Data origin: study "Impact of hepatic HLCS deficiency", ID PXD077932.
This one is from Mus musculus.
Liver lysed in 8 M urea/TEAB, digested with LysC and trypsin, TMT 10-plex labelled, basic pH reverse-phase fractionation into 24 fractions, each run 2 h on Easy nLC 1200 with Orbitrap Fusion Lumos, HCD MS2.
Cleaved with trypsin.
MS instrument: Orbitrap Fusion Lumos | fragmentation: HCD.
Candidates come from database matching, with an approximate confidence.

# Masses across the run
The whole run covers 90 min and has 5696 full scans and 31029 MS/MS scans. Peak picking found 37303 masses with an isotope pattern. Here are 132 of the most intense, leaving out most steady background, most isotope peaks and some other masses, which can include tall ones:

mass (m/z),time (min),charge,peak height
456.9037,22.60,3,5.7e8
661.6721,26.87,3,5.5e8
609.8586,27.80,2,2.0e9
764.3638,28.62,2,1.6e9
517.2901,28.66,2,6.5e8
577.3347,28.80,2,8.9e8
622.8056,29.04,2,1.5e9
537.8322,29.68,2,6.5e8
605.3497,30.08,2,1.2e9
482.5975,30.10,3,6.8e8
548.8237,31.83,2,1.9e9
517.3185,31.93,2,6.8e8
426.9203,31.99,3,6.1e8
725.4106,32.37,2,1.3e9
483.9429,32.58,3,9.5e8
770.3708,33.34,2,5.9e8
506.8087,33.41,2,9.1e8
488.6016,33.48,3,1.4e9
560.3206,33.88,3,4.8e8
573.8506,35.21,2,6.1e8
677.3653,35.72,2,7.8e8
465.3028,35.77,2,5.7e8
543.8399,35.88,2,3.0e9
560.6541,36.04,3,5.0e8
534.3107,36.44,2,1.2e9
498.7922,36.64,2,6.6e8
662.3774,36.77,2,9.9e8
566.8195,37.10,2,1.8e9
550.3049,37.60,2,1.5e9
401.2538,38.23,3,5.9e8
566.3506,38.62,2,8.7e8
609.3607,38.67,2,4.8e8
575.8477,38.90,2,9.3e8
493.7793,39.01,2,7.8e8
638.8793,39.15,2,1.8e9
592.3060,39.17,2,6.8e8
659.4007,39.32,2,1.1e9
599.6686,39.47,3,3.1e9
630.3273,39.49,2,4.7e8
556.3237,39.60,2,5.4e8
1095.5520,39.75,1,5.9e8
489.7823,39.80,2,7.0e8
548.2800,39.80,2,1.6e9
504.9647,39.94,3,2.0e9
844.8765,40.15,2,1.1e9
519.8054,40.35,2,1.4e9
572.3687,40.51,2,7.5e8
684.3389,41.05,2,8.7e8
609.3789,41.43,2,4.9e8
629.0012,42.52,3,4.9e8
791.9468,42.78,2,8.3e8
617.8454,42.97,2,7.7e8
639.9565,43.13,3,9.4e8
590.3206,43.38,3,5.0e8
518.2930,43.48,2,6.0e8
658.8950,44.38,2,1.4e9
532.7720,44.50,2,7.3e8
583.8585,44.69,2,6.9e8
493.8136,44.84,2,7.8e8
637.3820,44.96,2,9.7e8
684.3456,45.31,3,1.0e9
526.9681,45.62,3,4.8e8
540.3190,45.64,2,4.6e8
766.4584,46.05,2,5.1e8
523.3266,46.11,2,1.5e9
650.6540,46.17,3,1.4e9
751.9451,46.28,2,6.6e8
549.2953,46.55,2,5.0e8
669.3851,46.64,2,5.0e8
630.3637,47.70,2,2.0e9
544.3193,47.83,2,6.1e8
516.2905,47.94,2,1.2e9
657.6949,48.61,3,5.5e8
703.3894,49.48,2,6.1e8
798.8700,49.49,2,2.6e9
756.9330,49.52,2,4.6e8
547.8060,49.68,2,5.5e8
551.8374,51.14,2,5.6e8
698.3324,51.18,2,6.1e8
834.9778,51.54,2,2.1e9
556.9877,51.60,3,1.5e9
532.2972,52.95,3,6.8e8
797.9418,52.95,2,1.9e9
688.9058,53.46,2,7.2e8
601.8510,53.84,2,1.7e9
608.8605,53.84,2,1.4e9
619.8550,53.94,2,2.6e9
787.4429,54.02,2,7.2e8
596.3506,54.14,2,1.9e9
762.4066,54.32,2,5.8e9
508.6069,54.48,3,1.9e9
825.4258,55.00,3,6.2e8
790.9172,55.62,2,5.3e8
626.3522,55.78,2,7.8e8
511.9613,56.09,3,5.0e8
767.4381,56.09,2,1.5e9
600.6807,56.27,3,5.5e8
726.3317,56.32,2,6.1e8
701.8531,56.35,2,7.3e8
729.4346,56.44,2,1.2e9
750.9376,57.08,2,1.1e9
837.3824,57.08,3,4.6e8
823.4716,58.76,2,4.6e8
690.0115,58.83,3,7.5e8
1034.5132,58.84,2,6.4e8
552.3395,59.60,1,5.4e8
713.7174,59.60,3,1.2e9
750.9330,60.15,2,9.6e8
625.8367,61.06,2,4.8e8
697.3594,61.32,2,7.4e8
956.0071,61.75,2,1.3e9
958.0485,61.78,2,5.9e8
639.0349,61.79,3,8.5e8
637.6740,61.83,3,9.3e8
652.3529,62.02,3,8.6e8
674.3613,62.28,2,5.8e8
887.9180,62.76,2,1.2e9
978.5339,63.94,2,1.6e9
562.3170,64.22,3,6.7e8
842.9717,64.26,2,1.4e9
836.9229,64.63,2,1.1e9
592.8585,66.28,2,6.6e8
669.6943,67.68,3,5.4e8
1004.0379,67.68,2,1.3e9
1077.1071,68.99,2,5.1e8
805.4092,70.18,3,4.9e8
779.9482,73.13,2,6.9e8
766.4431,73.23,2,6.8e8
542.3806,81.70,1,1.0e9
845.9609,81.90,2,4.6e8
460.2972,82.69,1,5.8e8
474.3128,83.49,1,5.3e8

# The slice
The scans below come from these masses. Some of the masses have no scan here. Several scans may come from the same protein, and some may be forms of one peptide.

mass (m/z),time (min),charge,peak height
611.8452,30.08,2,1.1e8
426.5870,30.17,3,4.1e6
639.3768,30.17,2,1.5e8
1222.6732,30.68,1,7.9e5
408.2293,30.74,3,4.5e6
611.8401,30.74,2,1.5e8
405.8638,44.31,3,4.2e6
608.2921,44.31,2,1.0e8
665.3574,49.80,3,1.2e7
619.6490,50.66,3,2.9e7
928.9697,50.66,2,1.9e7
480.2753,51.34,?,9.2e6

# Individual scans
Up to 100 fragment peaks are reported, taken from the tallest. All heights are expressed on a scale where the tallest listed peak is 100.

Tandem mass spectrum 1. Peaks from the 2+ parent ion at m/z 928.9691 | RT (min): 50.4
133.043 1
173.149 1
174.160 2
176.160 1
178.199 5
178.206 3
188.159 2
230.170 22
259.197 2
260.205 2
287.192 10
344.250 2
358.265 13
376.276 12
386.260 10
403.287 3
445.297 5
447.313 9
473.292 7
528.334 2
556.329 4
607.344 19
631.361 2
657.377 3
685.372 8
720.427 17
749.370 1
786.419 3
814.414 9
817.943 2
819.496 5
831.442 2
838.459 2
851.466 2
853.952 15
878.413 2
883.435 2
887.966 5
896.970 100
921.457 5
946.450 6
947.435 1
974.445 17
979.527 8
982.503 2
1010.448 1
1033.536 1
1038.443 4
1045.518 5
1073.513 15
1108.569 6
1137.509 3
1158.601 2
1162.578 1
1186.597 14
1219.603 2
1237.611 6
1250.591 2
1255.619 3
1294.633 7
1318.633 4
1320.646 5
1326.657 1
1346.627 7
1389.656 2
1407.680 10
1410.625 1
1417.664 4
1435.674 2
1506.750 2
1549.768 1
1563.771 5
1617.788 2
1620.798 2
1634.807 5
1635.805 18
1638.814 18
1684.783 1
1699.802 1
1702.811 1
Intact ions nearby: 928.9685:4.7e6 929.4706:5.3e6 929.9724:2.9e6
Peak assignments: y1 (376.276), y2 (447.313), y3 (607.344), y4 (720.427), y5 (819.496), y6 (979.527), y7 (1108.569), y8 (1237.611), b1 (287.192), b2 (386.260), b3 (473.292), b5 (749.370), b6 (878.413), b7 (1038.443), b8 (1137.509), b9 (1250.591), b10 (1410.625), y8-18 (1219.603), y9-64 (1320.646), y10-64 (1407.680), y11-64 (1506.750), b4-64 (556.329), b5-64 (685.372), b6-64 (814.414), b7-64 (974.445), b8-64 (1073.513), b9-64 (1186.597), b10-64 (1346.627), b11-64 (1417.664), a1 (259.197), a2 (358.265), a3 (445.297), a7 (1010.448), prec-64^2 (896.970), immonium C(cam) (133.043), intact tag (230.170)
Top hit: [TMT6plex]-GVSM[Oxidation]EEC[Carbamidomethyl]VLC[Carbamidomethyl]AK[TMT6plex]
Confidence: confident

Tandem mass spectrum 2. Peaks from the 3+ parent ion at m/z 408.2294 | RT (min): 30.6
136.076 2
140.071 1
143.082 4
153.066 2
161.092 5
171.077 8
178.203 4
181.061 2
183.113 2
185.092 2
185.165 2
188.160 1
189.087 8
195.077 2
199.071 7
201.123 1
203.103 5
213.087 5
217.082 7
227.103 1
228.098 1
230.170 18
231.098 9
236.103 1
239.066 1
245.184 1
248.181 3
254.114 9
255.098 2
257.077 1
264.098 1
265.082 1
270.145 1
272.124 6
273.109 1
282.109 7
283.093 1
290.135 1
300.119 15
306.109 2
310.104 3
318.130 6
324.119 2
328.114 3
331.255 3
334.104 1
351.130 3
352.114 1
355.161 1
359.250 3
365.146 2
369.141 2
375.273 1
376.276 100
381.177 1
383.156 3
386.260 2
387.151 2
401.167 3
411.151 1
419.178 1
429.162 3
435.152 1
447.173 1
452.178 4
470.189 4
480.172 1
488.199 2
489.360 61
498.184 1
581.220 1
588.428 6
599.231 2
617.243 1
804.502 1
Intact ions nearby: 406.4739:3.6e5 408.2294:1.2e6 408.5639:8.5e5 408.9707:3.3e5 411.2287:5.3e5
Peak assignments: y1 (376.276), y2 (489.360), y2^2 (245.184), y3 (588.428), y5 (804.502), b2 (189.087), b3 (290.135), b4 (419.178), y1-17 (359.250), b2-18 (171.077), b3-18 (272.124), b4-18 (401.167), b5-18 (488.199), b6-18 (617.243), a2 (161.092), ES-18 internal (199.071), TE-28 internal (203.103), TE-18 internal (213.087), ES internal (217.082), TE internal (231.098), STE-18 internal (300.119), STE internal (318.130), TESE internal (447.173), intact tag (230.170)
Top hit: TSTESEVLK[TMT6plex]
Confidence: confident

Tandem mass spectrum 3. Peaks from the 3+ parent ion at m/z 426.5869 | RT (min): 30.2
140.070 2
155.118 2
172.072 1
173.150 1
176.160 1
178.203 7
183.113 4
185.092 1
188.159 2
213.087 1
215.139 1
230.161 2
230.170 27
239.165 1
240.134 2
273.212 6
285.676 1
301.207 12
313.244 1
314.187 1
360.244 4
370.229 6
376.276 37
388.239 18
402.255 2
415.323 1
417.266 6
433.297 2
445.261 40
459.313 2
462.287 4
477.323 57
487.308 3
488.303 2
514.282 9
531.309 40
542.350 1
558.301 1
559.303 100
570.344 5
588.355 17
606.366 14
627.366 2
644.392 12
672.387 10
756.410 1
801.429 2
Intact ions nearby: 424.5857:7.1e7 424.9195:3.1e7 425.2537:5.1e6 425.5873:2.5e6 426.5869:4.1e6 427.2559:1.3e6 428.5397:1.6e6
Peak assignments: y1 (376.276), y2 (477.323), y2^2 (239.165), y3 (606.366), b1 (301.207), b2 (388.239), b3 (445.261), b4 (559.303), b5 (672.387), b6 (801.429), y2-18 (459.313), y2-18^2 (230.161), y3-18 (588.355), b2-18 (370.229), a1 (273.212), a2 (360.244), a3 (417.266), a4 (531.309), a5 (644.392), GN internal (172.072), intact tag (230.170)
Top hit: [TMT6plex]-ASGNLETK[TMT6plex]
Confidence: fairly confident

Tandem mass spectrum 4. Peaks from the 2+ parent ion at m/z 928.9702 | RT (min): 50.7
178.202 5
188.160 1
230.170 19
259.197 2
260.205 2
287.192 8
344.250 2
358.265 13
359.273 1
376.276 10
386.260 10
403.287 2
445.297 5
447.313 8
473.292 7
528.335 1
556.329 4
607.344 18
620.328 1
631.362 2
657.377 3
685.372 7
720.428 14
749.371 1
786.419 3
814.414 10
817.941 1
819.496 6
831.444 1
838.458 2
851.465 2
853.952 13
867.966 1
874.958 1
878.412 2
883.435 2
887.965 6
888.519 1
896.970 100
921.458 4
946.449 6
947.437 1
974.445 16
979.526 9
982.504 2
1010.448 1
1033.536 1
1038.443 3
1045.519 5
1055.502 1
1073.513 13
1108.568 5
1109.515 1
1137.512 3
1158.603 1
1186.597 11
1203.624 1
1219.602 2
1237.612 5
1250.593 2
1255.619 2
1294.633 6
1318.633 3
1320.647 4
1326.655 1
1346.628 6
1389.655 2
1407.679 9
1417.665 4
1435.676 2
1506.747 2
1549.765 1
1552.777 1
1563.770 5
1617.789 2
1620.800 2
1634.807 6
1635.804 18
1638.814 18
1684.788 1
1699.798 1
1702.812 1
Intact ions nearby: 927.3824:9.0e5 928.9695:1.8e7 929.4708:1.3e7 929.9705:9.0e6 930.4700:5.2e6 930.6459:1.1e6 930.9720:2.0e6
The same precursor as scan 1 and at about the same time. Recurring here: that scan's y1, y2, y3, y4, y5, y6, y7 and y8.
Peak assignments: y1 (376.276), y2 (447.313), y3 (607.344), y4 (720.428), y5 (819.496), y6 (979.526), y7 (1108.568), y8 (1237.612), b1 (287.192), b2 (386.260), b3 (473.292), b4 (620.328), b5 (749.371), b6 (878.412), b7 (1038.443), b8 (1137.512), b9 (1250.593), y8-18 (1219.602), y9-64 (1320.647), y10-64 (1407.679), y11-64 (1506.747), b4-64 (556.329), b5-64 (685.372), b6-64 (814.414), b7-64 (974.445), b8-64 (1073.513), b9-64 (1186.597), b10-64 (1346.628), b11-64 (1417.665), a1 (259.197), a2 (358.265), a3 (445.297), a7 (1010.448), a8 (1109.515), prec-64^2 (896.970), intact tag (230.170)
Top hit: [TMT6plex]-GVSM[Oxidation]EEC[Carbamidomethyl]VLC[Carbamidomethyl]AK[TMT6plex]
Confidence: confident

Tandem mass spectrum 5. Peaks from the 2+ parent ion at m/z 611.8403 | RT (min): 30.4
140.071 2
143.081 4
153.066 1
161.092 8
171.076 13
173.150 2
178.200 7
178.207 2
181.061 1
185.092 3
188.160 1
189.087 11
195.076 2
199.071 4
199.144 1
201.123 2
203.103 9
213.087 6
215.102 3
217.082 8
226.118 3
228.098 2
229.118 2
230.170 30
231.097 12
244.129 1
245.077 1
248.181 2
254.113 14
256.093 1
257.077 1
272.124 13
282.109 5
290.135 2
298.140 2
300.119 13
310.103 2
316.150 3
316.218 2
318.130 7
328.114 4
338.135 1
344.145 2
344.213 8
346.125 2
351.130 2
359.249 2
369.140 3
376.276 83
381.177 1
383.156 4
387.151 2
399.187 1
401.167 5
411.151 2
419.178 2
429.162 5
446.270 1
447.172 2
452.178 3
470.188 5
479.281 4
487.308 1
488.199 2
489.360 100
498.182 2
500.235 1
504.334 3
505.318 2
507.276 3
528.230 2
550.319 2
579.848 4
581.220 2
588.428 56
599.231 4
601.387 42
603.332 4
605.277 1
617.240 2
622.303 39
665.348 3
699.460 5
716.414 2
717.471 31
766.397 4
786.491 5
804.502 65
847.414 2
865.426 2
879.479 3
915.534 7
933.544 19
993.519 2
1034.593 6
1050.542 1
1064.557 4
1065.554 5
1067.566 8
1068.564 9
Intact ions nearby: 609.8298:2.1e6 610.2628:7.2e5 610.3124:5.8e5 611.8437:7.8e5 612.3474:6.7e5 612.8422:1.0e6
The same neutral mass as scan 2, in a different charge state and at about the same time. The peaks in common include scan 2's b2, b3, b4, y1, y2, y3 and y5.
Peak assignments: y1 (376.276), y2 (489.360), y3 (588.428), y4 (717.471), y5 (804.502), y6 (933.544), y7 (1034.593), b2 (189.087), b3 (290.135), b4 (419.178), y1-17 (359.249), y4-18 (699.460), y5-18 (786.491), y6-18 (915.534), b2-18 (171.076), b3-18 (272.124), b4-18 (401.167), b5-18 (488.199), b6-18 (617.240), a2 (161.092), prec-17^2 (603.332), ES-18 internal (199.071), EV-28 internal (201.123), TE-28 internal (203.103), TE-18 internal (213.087), ES internal (217.082), EV internal (229.118), TE internal (231.097), SEV-18 internal (298.140), STE-18 internal (300.119), SEV internal (316.150), STE internal (318.130), ESE-18 internal (328.114), ESE internal (346.125), TESE internal (447.172), intact tag (230.170)
Top hit: TSTESEVLK[TMT6plex]
Confidence: confident

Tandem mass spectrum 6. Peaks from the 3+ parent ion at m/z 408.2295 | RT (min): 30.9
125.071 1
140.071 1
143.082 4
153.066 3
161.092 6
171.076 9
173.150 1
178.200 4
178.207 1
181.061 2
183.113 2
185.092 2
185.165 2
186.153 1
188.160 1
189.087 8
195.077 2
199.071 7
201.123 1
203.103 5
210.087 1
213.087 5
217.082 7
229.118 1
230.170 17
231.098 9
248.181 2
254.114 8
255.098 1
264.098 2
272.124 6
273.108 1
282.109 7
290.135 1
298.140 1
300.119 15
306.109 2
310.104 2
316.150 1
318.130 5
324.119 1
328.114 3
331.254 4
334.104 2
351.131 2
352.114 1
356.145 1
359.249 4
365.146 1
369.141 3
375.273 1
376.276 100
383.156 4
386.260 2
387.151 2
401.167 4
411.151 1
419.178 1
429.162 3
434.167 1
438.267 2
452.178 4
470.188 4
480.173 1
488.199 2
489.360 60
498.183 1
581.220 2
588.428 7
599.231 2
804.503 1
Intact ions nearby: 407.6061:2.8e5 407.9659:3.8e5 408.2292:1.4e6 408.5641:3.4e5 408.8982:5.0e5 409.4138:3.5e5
Same precursor as scan 2 and at about the same time. Shared peaks include scan 2's b2, b3, b4, y1, y2, y3 and y5.
Peak assignments: y1 (376.276), y2 (489.360), y3 (588.428), y5 (804.503), b2 (189.087), b3 (290.135), b4 (419.178), y1-17 (359.249), b2-18 (171.076), b3-18 (272.124), b4-18 (401.167), b5-18 (488.199), a2 (161.092), ES-18 internal (199.071), EV-28 internal (201.123), TE-28 internal (203.103), TE-18 internal (213.087), ES internal (217.082), EV internal (229.118), TE internal (231.098), SEV-18 internal (298.140), STE-18 internal (300.119), SEV internal (316.150), STE internal (318.130), intact tag (230.170)
Top hit: TSTESEVLK[TMT6plex]
Confidence: confident

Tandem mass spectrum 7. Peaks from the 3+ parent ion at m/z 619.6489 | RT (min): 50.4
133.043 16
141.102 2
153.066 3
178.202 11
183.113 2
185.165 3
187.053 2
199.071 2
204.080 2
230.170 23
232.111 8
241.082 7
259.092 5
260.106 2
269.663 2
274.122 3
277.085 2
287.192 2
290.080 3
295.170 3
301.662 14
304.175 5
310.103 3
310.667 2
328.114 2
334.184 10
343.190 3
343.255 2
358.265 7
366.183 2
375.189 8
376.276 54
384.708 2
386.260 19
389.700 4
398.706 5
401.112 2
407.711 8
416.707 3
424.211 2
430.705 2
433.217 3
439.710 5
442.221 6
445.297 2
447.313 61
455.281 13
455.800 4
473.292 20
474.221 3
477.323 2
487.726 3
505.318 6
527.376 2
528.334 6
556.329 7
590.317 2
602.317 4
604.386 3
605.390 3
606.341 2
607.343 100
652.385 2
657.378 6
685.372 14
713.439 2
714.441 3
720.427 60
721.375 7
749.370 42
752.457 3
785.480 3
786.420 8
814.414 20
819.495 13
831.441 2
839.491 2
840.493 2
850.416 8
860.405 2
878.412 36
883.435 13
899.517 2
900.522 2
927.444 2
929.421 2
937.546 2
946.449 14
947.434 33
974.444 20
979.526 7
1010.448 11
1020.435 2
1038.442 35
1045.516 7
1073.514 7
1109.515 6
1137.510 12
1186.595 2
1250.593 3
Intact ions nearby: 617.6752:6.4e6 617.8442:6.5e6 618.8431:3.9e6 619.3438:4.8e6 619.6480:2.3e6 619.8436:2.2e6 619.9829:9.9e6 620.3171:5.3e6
Same neutral mass as scan 4, at another charge and at about the same time. The peaks in common include scan 4's b8, b9, y1, y2, y3, y4, y5 and y6.
Peak assignments: y1 (376.276), y2 (447.313), y3 (607.343), y3^2 (304.175), y4 (720.427), y5 (819.495), y6 (979.526), b1 (287.192), b2 (386.260), b3 (473.292), b5 (749.370), b6 (878.412), b7 (1038.442), b8 (1137.510), b9 (1250.593), y3-17 (590.317), b3-18 (455.281), b4-64 (556.329), b4-18 (602.317), b5-64 (685.372), b6-64 (814.414), b6-18 (860.405), b7-64 (974.444), b7-18 (1020.435), b8-64 (1073.514), b9-64 (1186.595), a2 (358.265), a3 (445.297), a5 (721.375), a6 (850.416), a7 (1010.448), a8 (1109.515), C[Carbamidomethyl]V-28 internal (232.111), EE-18 internal (241.082), EE internal (259.092), C[Carbamidomethyl]V internal (260.106), LC[Carbamidomethyl] internal (274.122), M[Oxidation]E internal (277.085), EC[Carbamidomethyl] internal (290.080), immonium C(cam) (133.043), intact tag (230.170)
Top hit: [TMT6plex]-GVSM[Oxidation]EEC[Carbamidomethyl]VLC[Carbamidomethyl]AK[TMT6plex]
Confidence: confident

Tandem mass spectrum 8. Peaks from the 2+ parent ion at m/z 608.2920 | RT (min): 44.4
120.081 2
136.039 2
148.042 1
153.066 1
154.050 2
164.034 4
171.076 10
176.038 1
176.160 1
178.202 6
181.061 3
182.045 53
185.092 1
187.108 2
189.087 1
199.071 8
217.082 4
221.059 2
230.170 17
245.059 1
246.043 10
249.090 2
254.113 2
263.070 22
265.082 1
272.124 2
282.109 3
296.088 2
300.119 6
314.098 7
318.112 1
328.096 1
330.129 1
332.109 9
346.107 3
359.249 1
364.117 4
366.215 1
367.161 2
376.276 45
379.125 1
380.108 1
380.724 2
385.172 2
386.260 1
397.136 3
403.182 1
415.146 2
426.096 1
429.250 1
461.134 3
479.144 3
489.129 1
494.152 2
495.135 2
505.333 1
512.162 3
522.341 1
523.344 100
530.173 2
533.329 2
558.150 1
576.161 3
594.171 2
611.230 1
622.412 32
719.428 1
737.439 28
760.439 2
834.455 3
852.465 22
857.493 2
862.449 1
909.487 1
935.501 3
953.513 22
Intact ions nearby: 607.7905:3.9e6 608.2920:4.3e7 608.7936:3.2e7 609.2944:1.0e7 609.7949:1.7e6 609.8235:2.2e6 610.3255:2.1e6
Peak assignments: y1 (376.276), y2 (523.344), y3 (622.412), y4 (737.439), y5 (852.465), y6 (953.513), b2 (263.070), b3 (364.117), b4 (479.144), b5 (594.171), y1-17 (359.249), y2-18 (505.333), y4-18 (719.428), y5-18 (834.455), y6-18 (935.501), b2-64 (199.071), b2-18 (245.059), b3-64 (300.119), b3-18 (346.107), b4-64 (415.146), b4-18 (461.134), b5-64 (530.173), b5-18 (576.161), TD-28 internal (189.087), TD internal (217.082), M[Oxidation]T internal (249.090), TDD-18 internal (314.098), DDV internal (330.129), TDD internal (332.109), immonium F (120.081), intact tag (230.170)
Top hit: DM[Oxidation]TDDVFK[TMT6plex]
Confidence: confident

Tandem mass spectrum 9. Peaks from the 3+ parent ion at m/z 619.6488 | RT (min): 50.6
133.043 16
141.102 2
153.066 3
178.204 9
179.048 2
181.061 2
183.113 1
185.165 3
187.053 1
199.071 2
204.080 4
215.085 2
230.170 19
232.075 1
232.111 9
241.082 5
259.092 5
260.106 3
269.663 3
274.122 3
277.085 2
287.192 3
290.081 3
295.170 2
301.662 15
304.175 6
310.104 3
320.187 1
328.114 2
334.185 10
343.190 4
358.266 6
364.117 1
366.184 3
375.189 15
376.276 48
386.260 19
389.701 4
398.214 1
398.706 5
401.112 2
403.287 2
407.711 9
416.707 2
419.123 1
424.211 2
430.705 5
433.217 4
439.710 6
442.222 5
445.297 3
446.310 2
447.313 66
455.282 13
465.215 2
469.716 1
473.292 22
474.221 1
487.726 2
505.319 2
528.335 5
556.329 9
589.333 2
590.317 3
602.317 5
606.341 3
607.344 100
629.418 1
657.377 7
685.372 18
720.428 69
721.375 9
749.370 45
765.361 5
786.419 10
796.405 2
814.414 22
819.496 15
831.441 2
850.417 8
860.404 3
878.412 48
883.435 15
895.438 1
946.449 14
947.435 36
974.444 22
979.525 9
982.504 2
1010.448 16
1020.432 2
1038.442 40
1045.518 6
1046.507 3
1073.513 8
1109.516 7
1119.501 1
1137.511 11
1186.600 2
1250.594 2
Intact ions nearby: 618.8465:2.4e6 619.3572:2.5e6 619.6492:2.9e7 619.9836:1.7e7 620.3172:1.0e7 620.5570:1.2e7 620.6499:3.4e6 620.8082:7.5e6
The same precursor as scan 7 and at about the same time. Recurring here: that scan's b9, y1, y2, y3, y3^2, y4, y5 and y6.
Peak assignments: y1 (376.276), y2 (447.313), y3 (607.344), y3^2 (304.175), y4 (720.428), y5 (819.496), y6 (979.525), b1 (287.192), b2 (386.260), b3 (473.292), b5 (749.370), b6 (878.412), b7 (1038.442), b8 (1137.511), b9 (1250.594), y3-18 (589.333), y3-17 (590.317), b3-18 (455.282), b4-64 (556.329), b4-18 (602.317), b5-64 (685.372), b6-64 (814.414), b6-18 (860.404), b7-64 (974.444), b7-18 (1020.432), b8-64 (1073.513), b8-18 (1119.501), b9-64 (1186.600), a2 (358.266), a3 (445.297), a5 (721.375), a6 (850.417), a7 (1010.448), a8 (1109.516), C[Carbamidomethyl]A-28 internal (204.080), C[Carbamidomethyl]A internal (232.075), C[Carbamidomethyl]V-28 internal (232.111), EE-18 internal (241.082), EE internal (259.092), C[Carbamidomethyl]V internal (260.106), LC[Carbamidomethyl] internal (274.122), M[Oxidation]E internal (277.085), EC[Carbamidomethyl] internal (290.081), SM[Oxidation]E internal (364.117), EEC[Carbamidomethyl]-18 internal (401.112), EEC[Carbamidomethyl] internal (419.123), immonium C(cam) (133.043), intact tag (230.170)
Top hit: [TMT6plex]-GVSM[Oxidation]EEC[Carbamidomethyl]VLC[Carbamidomethyl]AK[TMT6plex]
Confidence: confident

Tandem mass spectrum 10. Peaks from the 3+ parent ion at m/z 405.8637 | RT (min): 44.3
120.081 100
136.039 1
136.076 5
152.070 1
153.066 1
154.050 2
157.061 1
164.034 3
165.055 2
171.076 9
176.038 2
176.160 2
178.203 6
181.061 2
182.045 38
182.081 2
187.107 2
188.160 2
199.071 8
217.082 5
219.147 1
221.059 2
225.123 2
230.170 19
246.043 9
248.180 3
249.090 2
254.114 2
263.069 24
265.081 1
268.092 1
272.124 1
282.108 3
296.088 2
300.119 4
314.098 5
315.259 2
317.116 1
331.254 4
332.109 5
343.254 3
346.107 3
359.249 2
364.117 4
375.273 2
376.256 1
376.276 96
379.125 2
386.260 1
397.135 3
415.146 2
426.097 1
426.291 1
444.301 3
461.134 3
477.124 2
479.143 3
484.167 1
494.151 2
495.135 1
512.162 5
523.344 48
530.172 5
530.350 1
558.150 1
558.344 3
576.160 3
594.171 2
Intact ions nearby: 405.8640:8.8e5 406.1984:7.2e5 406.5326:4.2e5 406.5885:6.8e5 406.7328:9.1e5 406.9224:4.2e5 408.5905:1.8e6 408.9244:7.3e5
The same neutral mass as scan 8, in a different charge state and at about the same time. Shared peaks include scan 8's b2, b3, b4, b5, y1 and y2.
Peak assignments: y1 (376.276), y2 (523.344), b2 (263.069), b3 (364.117), b4 (479.143), b5 (594.171), y1-17 (359.249), b2-64 (199.071), b3-64 (300.119), b3-18 (346.107), b4-64 (415.146), b4-18 (461.134), b5-64 (530.172), b5-18 (576.160), TD internal (217.082), M[Oxidation]T internal (249.090), TDD-18 internal (314.098), TDD internal (332.109), immonium F (120.081), intact tag (230.170)
Top hit: DM[Oxidation]TDDVFK[TMT6plex]
Confidence: confident

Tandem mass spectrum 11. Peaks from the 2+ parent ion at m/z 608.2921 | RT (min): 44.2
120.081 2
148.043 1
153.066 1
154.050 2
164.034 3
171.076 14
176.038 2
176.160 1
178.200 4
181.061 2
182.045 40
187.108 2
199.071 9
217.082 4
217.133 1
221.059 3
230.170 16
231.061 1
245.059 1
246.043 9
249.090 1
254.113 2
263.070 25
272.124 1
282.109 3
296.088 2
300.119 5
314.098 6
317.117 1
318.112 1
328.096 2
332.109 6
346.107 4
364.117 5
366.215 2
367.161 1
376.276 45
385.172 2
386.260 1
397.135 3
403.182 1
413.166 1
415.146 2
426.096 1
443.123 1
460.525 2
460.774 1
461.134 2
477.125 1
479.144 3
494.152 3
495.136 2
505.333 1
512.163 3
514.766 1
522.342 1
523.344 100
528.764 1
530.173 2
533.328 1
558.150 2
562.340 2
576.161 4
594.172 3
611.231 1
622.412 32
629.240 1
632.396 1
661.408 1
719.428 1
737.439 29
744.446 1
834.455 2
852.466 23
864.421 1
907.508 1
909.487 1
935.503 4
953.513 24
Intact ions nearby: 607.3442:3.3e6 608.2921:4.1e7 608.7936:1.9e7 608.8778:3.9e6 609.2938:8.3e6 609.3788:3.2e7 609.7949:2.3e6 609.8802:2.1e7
The same precursor as scan 8 and at about the same time. Recurring here: that scan's b4, b5, y1, y2, y3, y4, y5 and y6.
Peak assignments: y1 (376.276), y2 (523.344), y3 (622.412), y4 (737.439), y5 (852.466), y6 (953.513), b2 (263.070), b3 (364.117), b4 (479.144), b5 (594.172), y2-18 (505.333), y4-18 (719.428), y5-18 (834.455), y6-18 (935.503), b2-64 (199.071), b2-18 (245.059), b3-64 (300.119), b3-18 (346.107), b4-64 (415.146), b4-18 (461.134), b5-64 (530.173), b5-18 (576.161), b6-64 (629.240), TD internal (217.082), DD internal (231.061), M[Oxidation]T internal (249.090), TDD-18 internal (314.098), TDD internal (332.109), immonium F (120.081), intact tag (230.170)
Top hit: DM[Oxidation]TDDVFK[TMT6plex]
Confidence: confident

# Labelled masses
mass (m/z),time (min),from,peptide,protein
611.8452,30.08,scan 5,TSTESEVLK[TMT6plex],Mthfd1
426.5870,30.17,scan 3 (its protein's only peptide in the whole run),[TMT6plex]-ASGNLETK[TMT6plex],Vdac3 (or a close relative) (rests on one peptide)
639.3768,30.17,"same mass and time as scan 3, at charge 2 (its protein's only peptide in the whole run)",[TMT6plex]-ASGNLETK[TMT6plex],Vdac3 (or a close relative) (rests on one peptide)
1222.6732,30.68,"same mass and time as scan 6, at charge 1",TSTESEVLK[TMT6plex],Mthfd1
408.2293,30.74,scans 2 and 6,TSTESEVLK[TMT6plex],Mthfd1
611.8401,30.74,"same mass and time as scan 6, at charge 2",TSTESEVLK[TMT6plex],Mthfd1
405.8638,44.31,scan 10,DM[Oxidation]TDDVFK[TMT6plex],Ftcd
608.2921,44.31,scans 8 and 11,DM[Oxidation]TDDVFK[TMT6plex],Ftcd
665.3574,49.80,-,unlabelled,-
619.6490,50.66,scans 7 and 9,[TMT6plex]-GVSM[Oxidation]EEC[Carbamidomethyl]VLC[Carbamidomethyl]AK[TMT6plex],Ftcd
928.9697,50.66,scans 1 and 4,[TMT6plex]-GVSM[Oxidation]EEC[Carbamidomethyl]VLC[Carbamidomethyl]AK[TMT6plex],Ftcd
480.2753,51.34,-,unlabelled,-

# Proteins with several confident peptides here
- Scans 1, 4, 7, 8, 9, 10 and 11: 2 peptides of Formimidoyltransferase-cyclodeaminase (Ftcd, Q91XD4). These scans cover residues 98-109 and 504-511 of its 541 residues.